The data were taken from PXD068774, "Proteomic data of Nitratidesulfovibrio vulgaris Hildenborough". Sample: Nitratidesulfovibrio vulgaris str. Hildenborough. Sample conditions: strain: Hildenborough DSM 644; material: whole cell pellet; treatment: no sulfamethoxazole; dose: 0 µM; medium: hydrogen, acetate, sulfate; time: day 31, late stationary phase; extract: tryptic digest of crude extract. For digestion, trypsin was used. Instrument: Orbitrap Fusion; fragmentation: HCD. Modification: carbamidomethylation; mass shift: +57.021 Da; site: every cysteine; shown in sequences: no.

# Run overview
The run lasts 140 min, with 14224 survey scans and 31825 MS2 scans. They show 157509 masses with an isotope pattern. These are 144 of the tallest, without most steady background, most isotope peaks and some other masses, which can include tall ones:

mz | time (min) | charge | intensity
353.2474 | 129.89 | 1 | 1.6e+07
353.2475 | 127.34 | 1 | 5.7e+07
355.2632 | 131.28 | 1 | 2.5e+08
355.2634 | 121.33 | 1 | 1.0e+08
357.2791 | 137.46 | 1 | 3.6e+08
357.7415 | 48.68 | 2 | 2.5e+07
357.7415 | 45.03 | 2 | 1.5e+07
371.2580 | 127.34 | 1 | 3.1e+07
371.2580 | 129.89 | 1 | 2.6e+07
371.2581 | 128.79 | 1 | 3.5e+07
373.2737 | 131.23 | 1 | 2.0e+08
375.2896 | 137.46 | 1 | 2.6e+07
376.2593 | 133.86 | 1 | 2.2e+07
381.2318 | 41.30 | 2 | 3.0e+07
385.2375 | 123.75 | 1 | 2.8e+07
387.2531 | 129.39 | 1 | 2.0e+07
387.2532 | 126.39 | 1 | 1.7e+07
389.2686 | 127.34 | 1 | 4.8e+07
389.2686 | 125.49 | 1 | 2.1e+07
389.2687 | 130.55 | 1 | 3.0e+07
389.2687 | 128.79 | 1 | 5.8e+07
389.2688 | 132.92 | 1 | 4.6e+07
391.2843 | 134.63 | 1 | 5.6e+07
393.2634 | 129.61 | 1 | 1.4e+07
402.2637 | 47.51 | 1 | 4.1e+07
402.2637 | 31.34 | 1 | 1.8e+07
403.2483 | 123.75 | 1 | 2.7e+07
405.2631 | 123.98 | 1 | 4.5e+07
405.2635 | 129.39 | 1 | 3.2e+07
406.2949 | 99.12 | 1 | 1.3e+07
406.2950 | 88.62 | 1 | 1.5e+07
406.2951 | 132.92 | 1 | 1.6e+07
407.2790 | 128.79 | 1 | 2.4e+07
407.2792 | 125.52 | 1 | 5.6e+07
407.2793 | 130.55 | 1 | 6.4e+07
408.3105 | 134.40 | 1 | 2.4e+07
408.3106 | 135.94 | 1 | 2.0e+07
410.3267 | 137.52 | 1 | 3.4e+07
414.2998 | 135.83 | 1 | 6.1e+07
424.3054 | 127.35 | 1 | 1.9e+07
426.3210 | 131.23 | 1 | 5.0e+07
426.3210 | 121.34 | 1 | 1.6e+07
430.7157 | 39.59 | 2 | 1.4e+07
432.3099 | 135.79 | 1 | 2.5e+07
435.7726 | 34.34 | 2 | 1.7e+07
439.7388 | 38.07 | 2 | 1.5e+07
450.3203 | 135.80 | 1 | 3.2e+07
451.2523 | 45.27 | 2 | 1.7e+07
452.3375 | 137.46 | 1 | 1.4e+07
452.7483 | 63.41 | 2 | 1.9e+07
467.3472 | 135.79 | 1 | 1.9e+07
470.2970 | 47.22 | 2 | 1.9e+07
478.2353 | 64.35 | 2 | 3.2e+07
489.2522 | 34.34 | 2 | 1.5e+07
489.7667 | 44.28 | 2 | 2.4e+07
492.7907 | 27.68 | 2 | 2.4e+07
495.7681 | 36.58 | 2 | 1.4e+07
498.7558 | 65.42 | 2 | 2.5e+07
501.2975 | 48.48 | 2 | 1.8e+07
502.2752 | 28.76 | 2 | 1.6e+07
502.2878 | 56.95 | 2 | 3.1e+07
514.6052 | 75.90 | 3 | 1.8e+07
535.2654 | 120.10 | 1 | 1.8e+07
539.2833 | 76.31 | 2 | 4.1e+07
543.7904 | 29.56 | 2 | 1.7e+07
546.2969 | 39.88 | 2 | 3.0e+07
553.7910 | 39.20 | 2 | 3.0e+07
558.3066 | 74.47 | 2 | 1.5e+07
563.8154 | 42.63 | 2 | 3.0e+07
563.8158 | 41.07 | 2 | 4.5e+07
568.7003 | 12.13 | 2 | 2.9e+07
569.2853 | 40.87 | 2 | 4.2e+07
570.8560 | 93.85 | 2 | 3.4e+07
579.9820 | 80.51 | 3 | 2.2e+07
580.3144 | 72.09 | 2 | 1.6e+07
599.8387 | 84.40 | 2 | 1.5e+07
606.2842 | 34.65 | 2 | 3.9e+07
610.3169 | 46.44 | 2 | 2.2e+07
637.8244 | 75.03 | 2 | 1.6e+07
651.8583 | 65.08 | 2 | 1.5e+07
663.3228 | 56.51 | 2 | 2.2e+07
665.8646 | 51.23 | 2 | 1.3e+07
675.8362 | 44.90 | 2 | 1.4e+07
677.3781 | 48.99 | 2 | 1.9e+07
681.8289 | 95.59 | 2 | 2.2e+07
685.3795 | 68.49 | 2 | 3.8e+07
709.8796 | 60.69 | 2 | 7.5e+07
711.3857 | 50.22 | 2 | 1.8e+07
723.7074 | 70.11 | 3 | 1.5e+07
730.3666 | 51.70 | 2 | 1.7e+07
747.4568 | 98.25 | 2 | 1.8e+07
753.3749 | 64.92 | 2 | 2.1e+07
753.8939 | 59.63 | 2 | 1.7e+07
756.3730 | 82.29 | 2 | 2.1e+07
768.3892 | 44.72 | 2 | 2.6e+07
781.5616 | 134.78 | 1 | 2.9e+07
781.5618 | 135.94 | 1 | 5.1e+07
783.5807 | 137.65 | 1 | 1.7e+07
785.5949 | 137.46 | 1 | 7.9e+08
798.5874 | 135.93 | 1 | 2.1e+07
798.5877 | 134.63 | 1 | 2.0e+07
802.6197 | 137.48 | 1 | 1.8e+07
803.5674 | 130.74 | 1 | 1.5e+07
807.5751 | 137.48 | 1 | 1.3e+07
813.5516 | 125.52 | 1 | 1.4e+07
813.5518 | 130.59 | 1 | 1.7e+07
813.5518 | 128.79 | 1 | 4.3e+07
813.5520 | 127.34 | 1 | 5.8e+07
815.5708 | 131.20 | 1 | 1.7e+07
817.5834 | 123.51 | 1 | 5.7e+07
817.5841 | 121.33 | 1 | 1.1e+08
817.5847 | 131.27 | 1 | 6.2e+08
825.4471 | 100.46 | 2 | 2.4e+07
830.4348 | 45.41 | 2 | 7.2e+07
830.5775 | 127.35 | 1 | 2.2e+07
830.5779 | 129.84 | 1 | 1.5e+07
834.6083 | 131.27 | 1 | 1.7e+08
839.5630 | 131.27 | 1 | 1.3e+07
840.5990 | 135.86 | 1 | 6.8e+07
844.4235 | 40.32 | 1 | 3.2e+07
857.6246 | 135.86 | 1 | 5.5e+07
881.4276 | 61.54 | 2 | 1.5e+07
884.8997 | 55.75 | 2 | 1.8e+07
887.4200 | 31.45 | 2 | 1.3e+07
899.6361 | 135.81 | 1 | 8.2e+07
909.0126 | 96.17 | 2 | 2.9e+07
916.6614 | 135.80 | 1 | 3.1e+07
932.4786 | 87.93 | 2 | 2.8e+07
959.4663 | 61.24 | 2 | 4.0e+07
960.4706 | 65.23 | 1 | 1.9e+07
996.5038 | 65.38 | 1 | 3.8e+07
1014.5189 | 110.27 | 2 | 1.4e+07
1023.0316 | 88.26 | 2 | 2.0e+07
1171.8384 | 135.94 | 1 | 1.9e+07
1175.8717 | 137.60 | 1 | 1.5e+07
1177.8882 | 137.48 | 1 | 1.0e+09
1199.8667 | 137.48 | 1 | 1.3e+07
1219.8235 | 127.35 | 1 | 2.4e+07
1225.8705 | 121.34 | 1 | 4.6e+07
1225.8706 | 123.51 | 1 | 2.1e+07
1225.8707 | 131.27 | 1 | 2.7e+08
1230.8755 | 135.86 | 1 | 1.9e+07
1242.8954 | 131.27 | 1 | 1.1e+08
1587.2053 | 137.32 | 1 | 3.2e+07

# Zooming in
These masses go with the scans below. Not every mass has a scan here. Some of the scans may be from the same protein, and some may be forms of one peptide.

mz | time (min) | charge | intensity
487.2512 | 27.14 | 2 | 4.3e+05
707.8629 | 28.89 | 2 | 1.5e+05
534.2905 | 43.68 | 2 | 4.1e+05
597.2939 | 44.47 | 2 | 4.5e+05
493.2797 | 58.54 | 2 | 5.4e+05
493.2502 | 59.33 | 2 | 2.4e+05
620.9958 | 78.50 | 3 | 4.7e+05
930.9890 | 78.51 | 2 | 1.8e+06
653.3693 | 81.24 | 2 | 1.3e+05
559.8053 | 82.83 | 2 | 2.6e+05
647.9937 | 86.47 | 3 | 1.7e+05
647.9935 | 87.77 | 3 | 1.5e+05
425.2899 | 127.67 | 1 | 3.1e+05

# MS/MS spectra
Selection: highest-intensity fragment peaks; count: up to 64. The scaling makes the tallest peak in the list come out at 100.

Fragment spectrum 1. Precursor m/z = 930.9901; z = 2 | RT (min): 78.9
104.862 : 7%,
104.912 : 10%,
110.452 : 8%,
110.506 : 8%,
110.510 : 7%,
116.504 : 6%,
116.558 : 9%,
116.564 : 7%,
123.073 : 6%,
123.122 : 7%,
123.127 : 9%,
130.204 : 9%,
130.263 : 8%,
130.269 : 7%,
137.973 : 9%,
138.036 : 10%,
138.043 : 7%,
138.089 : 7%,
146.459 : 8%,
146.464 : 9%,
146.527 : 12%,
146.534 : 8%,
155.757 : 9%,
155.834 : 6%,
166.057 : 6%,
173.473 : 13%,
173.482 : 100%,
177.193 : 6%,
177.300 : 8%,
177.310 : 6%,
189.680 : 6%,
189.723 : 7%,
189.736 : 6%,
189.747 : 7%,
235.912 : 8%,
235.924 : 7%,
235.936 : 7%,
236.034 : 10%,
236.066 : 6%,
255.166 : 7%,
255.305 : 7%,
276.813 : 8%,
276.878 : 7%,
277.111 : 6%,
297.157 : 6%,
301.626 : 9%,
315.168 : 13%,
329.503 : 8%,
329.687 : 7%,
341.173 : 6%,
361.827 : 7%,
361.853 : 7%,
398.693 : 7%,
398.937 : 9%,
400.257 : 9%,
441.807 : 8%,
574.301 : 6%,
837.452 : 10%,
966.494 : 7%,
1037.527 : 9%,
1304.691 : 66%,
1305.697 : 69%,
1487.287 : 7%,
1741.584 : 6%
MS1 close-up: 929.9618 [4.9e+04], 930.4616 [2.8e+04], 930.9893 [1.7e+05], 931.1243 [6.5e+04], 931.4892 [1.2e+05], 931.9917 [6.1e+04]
Candidates, best first:
- VTNIEPGLAESEFSVIR - 90%
From: Oxidoreductase, short-chain dehydrogenase/reductase family (DVU_1784, Q72B54)
Assigned peaks:
b3-H2O	297.157
b3	315.168
y7	837.452
y8	966.494
y9	1037.527
y12	1304.691
y12 iso1	1305.697

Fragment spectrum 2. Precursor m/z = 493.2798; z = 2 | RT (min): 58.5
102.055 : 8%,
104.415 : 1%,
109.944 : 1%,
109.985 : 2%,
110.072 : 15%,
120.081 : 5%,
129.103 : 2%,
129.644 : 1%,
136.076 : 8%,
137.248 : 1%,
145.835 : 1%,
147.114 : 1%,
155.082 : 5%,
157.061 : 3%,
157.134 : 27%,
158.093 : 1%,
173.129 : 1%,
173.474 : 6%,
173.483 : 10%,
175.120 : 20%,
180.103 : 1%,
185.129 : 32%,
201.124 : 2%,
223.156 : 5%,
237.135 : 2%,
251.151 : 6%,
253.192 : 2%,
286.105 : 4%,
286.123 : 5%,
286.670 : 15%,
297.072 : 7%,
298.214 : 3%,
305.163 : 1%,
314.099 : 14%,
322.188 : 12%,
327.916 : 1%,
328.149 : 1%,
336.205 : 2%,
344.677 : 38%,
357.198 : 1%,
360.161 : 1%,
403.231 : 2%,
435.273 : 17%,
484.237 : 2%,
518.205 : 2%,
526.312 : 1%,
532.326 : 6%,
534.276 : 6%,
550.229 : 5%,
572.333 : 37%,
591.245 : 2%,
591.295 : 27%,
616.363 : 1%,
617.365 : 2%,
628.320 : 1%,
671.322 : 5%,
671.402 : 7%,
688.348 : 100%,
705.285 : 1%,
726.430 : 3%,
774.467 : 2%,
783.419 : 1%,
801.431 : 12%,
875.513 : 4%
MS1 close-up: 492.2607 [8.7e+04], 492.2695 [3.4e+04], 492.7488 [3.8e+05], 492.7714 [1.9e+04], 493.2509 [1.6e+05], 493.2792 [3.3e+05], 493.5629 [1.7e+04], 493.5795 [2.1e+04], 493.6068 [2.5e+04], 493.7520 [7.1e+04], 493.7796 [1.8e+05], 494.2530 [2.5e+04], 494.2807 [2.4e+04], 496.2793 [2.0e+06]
Candidates, best first:
- ALLPGMVER - 99%
From: Oxidoreductase, short-chain dehydrogenase/reductase family (DVU_1784, Q72B54)
Assigned peaks:
immonium E	102.055
internal PG	155.082
a2	157.134
y1-NH3	158.093
y1	175.120
b2	185.129
internal PGM	286.123
b3	298.214
y6 2+	344.677
internal MVE	360.161
y3	403.231
y4	534.276
y5	591.295
y6-NH3	671.322
y6	688.348
y7-H2O	783.419
y7	801.431

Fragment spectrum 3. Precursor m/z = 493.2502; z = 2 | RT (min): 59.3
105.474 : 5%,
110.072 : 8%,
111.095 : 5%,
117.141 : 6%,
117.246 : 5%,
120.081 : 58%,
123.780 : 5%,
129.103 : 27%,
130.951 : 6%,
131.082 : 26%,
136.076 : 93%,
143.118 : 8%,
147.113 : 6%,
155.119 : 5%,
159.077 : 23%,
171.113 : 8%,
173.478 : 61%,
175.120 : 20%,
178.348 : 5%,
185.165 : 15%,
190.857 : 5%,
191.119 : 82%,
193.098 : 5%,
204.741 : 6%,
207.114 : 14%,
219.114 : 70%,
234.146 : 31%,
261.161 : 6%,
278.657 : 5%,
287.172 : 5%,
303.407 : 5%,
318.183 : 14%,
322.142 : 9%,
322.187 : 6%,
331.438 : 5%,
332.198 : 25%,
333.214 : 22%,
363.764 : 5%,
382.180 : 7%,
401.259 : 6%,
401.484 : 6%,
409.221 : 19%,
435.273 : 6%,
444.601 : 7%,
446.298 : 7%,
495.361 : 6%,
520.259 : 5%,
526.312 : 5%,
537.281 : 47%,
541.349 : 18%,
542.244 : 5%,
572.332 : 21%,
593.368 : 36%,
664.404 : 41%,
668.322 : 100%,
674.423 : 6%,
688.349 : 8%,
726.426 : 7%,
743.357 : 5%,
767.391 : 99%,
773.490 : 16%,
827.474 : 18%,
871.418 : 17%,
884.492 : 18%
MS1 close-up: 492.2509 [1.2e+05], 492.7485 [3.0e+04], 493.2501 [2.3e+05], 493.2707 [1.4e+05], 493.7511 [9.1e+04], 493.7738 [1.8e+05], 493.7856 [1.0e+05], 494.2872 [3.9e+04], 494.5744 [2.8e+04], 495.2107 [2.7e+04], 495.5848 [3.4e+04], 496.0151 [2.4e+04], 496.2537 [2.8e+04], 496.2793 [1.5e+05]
Candidates, best first:
- AFVMQFSR - 98%
From: Oxidoreductase, short-chain dehydrogenase/reductase family (DVU_1784, Q72B54)
Assigned peaks:
immonium F	120.081
y1	175.120
a2	191.119
b2	219.114
b3	318.183
y3	409.221
y4-NH3	520.259
y4	537.281
y5	668.322
y6	767.391
Likely co-fragmented peptide: TGYAFLVSK, 2+, precursor 493.27. Ions: y1 147.113, b2 159.077, y2 234.146, b3 322.142, y3 333.214, y4 446.298, y5 593.368, y6 664.404, y7 827.474, y8 884.492

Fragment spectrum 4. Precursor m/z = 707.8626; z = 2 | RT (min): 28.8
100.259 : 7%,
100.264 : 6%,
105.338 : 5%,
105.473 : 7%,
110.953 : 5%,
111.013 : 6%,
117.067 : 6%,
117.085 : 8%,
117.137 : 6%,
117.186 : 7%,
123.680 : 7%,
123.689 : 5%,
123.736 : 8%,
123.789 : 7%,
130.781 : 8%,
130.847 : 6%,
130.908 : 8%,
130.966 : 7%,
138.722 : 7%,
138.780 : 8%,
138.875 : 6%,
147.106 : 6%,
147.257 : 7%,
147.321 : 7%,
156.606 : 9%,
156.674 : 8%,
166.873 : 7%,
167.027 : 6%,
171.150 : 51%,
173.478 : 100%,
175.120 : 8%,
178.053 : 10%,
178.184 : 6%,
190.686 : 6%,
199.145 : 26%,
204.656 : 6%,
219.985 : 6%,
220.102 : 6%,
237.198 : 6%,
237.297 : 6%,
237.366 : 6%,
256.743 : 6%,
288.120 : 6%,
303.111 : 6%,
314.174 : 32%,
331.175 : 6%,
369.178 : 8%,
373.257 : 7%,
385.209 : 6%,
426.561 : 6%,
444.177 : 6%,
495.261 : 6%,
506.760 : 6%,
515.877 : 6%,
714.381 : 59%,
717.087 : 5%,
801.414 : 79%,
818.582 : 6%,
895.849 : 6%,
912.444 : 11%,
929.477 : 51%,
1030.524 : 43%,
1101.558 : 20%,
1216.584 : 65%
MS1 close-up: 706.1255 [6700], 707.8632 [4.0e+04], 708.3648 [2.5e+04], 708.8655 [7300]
Candidates, best first:
- VVDATQSPEDVVR - 99%
From: Thymidylate kinase (tmk, Q72A57)
Assigned peaks:
a2	171.150
y1	175.120
b2	199.145
internal DAT	288.120
b3	314.174
y3	373.257
b4	385.209
y9-H2O 2+	506.760
y6	714.381
y7	801.414
y8-NH3	912.444
y8	929.477
y9	1030.524
y10	1101.558
y11	1216.584

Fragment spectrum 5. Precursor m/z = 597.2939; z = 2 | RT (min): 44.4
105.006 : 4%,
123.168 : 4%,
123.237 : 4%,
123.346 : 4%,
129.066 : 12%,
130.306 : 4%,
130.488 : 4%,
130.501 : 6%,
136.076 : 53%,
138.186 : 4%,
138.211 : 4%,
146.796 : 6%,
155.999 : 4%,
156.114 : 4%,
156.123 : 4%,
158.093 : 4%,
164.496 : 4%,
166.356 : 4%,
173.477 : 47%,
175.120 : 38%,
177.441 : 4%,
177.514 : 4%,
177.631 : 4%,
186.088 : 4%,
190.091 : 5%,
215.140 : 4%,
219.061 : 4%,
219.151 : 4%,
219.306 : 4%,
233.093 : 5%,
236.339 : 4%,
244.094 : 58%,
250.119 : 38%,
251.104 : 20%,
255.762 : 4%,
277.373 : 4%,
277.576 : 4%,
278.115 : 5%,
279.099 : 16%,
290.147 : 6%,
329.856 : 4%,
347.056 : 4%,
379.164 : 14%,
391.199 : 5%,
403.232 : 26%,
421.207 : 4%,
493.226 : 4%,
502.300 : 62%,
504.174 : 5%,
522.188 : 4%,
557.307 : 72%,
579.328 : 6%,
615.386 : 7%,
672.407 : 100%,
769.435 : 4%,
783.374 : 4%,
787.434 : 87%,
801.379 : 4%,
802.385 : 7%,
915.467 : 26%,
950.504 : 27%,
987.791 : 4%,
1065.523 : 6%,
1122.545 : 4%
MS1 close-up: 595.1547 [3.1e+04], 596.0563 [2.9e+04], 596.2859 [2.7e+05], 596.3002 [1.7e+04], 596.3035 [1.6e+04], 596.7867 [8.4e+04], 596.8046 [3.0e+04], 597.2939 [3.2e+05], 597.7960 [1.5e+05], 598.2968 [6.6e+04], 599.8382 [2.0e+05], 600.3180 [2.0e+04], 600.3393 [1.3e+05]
Candidates, best first:
- AGDYDGIVIDR - 99%
From: Lipoprotein, putative (DVU_3249, Q726B6)
Assigned peaks:
b2	129.066
immonium Y	136.076
y1-NH3	158.093
y1	175.120
b3	244.094
internal DY-CO	251.104
internal DY	279.099
y2	290.147
y3	403.232
y4	502.300
b5-H2O	504.174
b5	522.188
y5	615.386
y6	672.407
y7	787.434
y8	950.504
y9	1065.523
y10	1122.545

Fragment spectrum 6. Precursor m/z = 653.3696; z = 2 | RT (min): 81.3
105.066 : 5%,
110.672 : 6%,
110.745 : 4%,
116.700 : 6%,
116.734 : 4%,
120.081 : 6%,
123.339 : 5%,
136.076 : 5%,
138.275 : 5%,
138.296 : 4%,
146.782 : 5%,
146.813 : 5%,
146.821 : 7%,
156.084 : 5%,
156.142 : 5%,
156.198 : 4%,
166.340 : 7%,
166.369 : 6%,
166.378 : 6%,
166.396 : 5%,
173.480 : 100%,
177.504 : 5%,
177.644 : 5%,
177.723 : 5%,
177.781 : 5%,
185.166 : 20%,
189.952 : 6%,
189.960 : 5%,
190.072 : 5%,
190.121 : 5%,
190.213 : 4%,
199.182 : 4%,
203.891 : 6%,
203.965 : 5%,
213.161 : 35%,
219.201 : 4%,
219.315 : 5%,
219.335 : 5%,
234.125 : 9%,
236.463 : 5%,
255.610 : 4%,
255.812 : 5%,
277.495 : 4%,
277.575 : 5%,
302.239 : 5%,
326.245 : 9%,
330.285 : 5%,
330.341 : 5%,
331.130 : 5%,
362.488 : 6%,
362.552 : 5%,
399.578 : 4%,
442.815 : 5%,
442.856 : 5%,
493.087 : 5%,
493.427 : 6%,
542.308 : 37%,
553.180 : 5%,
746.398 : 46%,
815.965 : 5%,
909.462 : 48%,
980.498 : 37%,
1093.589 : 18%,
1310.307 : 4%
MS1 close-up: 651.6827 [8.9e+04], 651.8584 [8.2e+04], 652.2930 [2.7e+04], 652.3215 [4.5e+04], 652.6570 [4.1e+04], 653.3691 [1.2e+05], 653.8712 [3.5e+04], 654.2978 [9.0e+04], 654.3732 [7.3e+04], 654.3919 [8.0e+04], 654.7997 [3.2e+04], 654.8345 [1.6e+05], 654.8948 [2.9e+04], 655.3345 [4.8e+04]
Candidates, best first:
- VLLAYGFPGNVR - 90%
From: Sigma-54 dependent transcriptional regulator (DVU_2960, Q726Z6)
Assigned peaks:
immonium F	120.081
immonium Y	136.076
a2	185.166
b2	213.161
b3	326.245
y5	542.308
y7	746.398
y8	909.462
y9	980.498
y10	1093.589

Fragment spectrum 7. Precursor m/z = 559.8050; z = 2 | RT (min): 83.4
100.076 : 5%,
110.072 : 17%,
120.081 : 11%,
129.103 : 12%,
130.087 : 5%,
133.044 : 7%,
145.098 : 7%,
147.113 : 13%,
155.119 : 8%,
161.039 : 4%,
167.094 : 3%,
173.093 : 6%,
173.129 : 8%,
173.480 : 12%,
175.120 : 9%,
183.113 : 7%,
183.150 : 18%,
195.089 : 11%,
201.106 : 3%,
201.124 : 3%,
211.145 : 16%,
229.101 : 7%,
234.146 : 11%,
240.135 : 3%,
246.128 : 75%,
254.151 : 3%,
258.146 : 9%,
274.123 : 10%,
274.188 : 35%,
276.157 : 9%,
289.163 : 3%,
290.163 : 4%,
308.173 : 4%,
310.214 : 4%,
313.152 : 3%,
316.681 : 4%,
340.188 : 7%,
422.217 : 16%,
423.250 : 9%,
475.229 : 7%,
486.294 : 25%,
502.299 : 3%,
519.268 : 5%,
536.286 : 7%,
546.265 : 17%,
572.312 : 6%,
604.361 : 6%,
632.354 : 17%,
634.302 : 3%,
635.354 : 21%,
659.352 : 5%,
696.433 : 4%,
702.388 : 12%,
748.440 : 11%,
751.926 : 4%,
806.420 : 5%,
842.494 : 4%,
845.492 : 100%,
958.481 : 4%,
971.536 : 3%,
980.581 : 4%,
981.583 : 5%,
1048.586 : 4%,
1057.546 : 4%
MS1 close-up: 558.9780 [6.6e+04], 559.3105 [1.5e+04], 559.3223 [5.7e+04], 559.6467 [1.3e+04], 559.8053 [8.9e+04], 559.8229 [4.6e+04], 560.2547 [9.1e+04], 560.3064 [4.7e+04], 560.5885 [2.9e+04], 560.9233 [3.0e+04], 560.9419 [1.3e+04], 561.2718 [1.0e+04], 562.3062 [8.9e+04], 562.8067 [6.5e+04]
Candidates, best first:
- CLPLVFDVR - 99%
From: Oxidoreductase, short-chain dehydrogenase/reductase family (DVU_1784, Q72B54)
Assigned peaks:
immonium F	120.081
a1	133.044
y1	175.120
internal LP-CO	183.150
internal LP	211.145
a2	246.128
b2	274.123
y2	274.188
internal PLV	310.214
y7 2+	423.250
y4	536.286
internal PLVFD	572.312
y5	635.354
y6	748.440
y7	845.492
Likely co-fragmented peptide: HGLNPIPIEK, 2+, precursor 559.32. Ions: y1 147.113, b2 195.089, y2 276.157, b3 308.173, b4 422.217, y4 486.294, b5 519.268, b6 632.354, y6 696.433, b8 842.494, b9 971.536, y9 980.581

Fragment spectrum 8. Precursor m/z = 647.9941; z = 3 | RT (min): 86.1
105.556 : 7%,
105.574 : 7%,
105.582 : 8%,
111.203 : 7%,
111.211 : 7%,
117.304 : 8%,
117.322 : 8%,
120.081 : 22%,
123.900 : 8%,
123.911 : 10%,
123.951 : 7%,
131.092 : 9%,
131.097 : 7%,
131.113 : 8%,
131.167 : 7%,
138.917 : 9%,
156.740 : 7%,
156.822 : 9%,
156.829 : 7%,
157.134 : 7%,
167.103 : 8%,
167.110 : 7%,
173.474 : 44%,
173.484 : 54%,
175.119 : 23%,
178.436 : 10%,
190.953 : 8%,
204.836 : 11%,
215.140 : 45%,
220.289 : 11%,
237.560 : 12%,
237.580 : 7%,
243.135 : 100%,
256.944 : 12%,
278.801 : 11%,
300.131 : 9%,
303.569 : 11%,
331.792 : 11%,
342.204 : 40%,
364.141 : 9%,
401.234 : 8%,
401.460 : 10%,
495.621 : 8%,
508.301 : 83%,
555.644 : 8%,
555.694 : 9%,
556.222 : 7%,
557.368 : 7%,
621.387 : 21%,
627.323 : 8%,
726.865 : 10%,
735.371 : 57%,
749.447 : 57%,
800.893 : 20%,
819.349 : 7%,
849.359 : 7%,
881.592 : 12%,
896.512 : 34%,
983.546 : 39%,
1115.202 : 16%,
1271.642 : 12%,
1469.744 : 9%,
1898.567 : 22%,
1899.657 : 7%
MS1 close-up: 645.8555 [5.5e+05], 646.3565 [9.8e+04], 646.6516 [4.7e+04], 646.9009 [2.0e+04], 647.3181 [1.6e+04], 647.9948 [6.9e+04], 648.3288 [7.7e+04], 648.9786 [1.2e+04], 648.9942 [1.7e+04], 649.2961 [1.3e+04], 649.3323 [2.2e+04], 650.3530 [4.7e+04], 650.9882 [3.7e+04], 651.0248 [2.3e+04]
Candidates, best first:
- IEVMPTCQSFGALPVHR - 99%
From: Oxidoreductase, short-chain dehydrogenase/reductase family (DVU_1784, Q72B54)
Assigned peaks:
immonium F	120.081
y1	175.119
a2	215.140
b2	243.135
b3	342.204
y4	508.301
y5	621.387
y11-H2O 2+	627.323
y13-NH3 2+	726.865
y13 2+	735.371
y7	749.447
y14 2+	800.893
y8	896.512
y9	983.546
y11	1271.642
y13	1469.744

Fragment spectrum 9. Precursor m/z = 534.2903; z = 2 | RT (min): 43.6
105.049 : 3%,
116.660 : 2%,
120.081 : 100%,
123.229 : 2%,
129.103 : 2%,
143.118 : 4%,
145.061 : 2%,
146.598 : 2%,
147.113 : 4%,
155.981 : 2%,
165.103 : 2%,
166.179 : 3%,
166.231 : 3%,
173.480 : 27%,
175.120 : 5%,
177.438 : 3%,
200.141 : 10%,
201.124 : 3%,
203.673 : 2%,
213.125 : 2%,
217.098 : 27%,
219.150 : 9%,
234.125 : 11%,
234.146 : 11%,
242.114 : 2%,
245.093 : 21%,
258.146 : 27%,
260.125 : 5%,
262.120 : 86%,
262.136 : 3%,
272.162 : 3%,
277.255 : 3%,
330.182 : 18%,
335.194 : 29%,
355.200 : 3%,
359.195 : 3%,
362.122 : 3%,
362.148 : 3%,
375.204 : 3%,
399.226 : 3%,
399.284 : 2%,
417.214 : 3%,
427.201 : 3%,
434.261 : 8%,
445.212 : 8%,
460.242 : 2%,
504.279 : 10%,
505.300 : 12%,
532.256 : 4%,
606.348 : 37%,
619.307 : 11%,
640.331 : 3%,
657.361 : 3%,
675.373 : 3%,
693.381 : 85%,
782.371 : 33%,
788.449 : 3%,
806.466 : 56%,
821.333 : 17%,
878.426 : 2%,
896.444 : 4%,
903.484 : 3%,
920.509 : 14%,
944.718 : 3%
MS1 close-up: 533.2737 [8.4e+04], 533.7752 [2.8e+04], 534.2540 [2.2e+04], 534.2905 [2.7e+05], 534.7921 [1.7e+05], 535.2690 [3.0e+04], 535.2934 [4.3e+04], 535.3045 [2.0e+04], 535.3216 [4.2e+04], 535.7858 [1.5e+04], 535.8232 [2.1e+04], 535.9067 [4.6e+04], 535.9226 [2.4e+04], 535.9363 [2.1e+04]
Candidates, best first:
- FNISTAVTSK - 99%
From: CDP-diacylglycerol--serine O-phosphatidyltransferase (pssA, Q726X6)
Assigned peaks:
immonium F	120.081
y1-H2O	129.103
y1	147.113
internal IS	201.124
a2	234.125
y2	234.146
internal STA-H2O	242.114
b2-NH3	245.093
internal STA	260.125
b2	262.120
internal TAV	272.162
y3	335.194
internal STAV	359.195
b3	375.204
y4	434.261
b4-NH3	445.212
y5	505.300
y6	606.348
y7-H2O	675.373
y7	693.381
y8-H2O	788.449
y8	806.466
y9-NH3	903.484
y9	920.509

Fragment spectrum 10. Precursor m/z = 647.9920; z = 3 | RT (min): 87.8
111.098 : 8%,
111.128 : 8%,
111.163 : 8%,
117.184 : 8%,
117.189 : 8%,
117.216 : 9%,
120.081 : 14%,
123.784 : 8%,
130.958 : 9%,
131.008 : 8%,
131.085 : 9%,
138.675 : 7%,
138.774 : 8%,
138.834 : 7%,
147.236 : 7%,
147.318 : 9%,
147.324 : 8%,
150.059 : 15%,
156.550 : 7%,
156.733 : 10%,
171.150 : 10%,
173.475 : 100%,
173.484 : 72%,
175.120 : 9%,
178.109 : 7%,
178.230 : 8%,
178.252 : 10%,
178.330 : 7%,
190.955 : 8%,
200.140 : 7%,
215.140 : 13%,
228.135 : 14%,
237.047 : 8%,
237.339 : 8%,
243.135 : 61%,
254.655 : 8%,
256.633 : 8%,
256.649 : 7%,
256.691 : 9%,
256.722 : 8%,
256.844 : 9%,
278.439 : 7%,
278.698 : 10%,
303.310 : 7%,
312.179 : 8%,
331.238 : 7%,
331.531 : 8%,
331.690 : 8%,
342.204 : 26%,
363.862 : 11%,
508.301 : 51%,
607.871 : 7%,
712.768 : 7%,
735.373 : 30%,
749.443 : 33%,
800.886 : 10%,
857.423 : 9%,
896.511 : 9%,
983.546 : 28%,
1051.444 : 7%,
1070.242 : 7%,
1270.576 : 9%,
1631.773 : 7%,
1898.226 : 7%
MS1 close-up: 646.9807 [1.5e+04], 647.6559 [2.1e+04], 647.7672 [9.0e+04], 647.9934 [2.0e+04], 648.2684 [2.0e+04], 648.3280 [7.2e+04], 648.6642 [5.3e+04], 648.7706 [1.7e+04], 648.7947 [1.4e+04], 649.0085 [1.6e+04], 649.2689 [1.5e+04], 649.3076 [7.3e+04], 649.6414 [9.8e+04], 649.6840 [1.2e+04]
Same precursor as scan 8, but 2 min later. Shared peaks include scan 8's b3, y1, y4, y7, y8, y9, y13 2+ and y14 2+.
Candidates, best first:
- IEVMPTCQSFGALPVHR - 99%
From: Oxidoreductase, short-chain dehydrogenase/reductase family (DVU_1784, Q72B54)
Assigned peaks:
immonium F	120.081
y1	175.120
a2	215.140
b2	243.135
y4 2+	254.655
y2	312.179
b3	342.204
y4	508.301
y13 2+	735.373
y7	749.443
y14 2+	800.886
y8	896.511
y9	983.546

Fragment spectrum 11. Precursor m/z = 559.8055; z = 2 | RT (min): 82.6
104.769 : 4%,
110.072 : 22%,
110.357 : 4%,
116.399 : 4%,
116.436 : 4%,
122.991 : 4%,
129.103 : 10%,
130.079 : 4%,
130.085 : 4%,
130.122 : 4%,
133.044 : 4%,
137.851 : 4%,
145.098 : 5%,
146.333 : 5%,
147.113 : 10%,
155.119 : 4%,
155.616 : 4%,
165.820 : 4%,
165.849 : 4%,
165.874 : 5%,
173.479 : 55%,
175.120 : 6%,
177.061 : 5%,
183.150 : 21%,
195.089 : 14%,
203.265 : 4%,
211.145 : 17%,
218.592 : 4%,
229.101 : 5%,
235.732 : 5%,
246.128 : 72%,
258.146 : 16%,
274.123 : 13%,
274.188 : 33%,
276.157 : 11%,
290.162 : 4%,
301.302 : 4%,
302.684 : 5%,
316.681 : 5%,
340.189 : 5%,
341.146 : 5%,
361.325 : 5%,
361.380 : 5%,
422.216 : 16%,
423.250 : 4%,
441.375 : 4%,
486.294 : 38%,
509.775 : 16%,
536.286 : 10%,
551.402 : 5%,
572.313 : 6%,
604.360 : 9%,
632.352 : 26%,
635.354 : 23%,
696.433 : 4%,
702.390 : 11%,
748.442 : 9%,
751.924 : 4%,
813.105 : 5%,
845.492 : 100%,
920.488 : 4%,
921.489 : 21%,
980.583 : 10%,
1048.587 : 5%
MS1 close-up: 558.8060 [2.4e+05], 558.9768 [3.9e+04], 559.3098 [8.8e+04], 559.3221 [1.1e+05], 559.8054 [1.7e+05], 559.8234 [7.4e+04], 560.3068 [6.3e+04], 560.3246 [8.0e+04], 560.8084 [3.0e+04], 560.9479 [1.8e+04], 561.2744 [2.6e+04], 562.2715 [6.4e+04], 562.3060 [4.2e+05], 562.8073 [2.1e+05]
Same precursor as scan 7. The peaks in common include scan 7's b2, y1, y2, y4, y5, y6, y7 and y7 2+.
Candidates, best first:
- CLPLVFDVR - 99%
From: Oxidoreductase, short-chain dehydrogenase/reductase family (DVU_1784, Q72B54)
Assigned peaks:
a1	133.044
y1	175.120
a2	246.128
b2	274.123
y2	274.188
y7 2+	423.250
y4	536.286
internal PLVFD	572.313
y5	635.354
y6	748.442
y7	845.492
Likely co-fragmented peptide: HGLNPIPIEK, 2+, precursor 559.32. Ions: y1 147.113, b2 195.089, y2 276.157, b4 422.216, y4 486.294, b6 632.352, y6 696.433, y9 980.583

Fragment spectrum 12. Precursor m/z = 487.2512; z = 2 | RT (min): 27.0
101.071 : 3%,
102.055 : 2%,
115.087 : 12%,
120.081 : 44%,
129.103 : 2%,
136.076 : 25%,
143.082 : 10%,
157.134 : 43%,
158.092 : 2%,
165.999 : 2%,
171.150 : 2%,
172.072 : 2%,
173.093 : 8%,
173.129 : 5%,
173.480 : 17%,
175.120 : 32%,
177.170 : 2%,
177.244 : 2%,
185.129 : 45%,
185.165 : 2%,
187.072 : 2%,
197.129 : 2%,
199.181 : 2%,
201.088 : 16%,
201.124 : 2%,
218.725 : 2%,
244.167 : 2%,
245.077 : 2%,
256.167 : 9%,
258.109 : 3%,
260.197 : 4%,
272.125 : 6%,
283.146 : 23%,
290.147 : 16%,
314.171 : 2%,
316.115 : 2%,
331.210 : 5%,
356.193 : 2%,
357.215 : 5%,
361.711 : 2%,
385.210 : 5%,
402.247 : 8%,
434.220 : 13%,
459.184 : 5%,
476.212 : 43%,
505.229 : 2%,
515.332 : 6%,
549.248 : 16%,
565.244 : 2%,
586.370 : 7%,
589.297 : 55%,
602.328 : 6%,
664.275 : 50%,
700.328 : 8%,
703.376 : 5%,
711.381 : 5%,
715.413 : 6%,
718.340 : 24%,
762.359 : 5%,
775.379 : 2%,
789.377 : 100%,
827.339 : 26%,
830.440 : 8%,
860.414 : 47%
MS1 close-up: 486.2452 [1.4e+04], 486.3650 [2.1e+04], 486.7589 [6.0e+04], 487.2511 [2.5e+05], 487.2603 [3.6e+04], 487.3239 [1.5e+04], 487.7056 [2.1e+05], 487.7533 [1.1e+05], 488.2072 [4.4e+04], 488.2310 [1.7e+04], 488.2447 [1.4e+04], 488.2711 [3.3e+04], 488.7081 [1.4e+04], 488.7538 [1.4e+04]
Candidates, best first:
- LAAELGEDR - 99%
From: Oxidoreductase, short-chain dehydrogenase/reductase family (DVU_1784, Q72B54)
Assigned peaks:
immonium E	102.055
a2	157.134
y1-NH3	158.092
internal AE-CO	173.093
y1	175.120
b2	185.129
internal GE	187.072
internal AE	201.088
internal ED	245.077
b3	256.167
internal AAE	272.125
y2	290.147
internal AEL	314.171
a4	357.215
b4	385.210
y4-NH3	459.184
y4	476.212
y5	589.297
y6-H2O	700.328
y6	718.340
y7	789.377
y8	860.414
Likely co-fragmented peptide: AADEALAGVR, 2+, precursor 486.76. Ions: b2 143.082, b3 258.109, y3 331.210, y4 402.247, y5 515.332, y6 586.370, y7 715.413, y8 830.440

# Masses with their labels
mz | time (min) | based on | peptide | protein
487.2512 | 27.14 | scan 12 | LAAELGEDR | Oxidoreductase, short-chain dehydrogenase/reductase family (Q72B54)
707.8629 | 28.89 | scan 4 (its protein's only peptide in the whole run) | VVDATQSPEDVVR | tmk (rests on one peptide)
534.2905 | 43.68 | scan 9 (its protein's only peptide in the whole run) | FNISTAVTSK | pssA (rests on one peptide)
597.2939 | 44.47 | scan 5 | AGDYDGIVIDR | Lipoprotein, putative (Q726B6)
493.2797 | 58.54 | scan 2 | ALLPGMVER | Oxidoreductase, short-chain dehydrogenase/reductase family (Q72B54)
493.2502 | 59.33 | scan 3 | AFVMQFSR | Oxidoreductase, short-chain dehydrogenase/reductase family (Q72B54)
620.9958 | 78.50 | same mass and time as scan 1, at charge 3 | VTNIEPGLAESEFSVIR | Oxidoreductase, short-chain dehydrogenase/reductase family (Q72B54)
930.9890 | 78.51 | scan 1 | VTNIEPGLAESEFSVIR | Oxidoreductase, short-chain dehydrogenase/reductase family (Q72B54)
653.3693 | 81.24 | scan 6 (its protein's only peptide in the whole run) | VLLAYGFPGNVR | Sigma-54 dependent transcriptional regulator (Q726Z6) (rests on one peptide)
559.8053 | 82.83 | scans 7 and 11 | CLPLVFDVR | Oxidoreductase, short-chain dehydrogenase/reductase family (Q72B54)
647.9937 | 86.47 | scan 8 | IEVMPTCQSFGALPVHR | Oxidoreductase, short-chain dehydrogenase/reductase family (Q72B54)
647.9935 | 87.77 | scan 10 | IEVMPTCQSFGALPVHR | Oxidoreductase, short-chain dehydrogenase/reductase family (Q72B54)
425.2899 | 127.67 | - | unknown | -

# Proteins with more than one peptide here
- Scans 1, 2, 3, 7, 8, 10, 11 and 12: 6 peptides of Oxidoreductase, short-chain dehydrogenase/reductase family (DVU_1784, Q72B54). These scans cover residues 42-59, 119-127, 155-162, 175-191 and 233-249 of its 253 residues.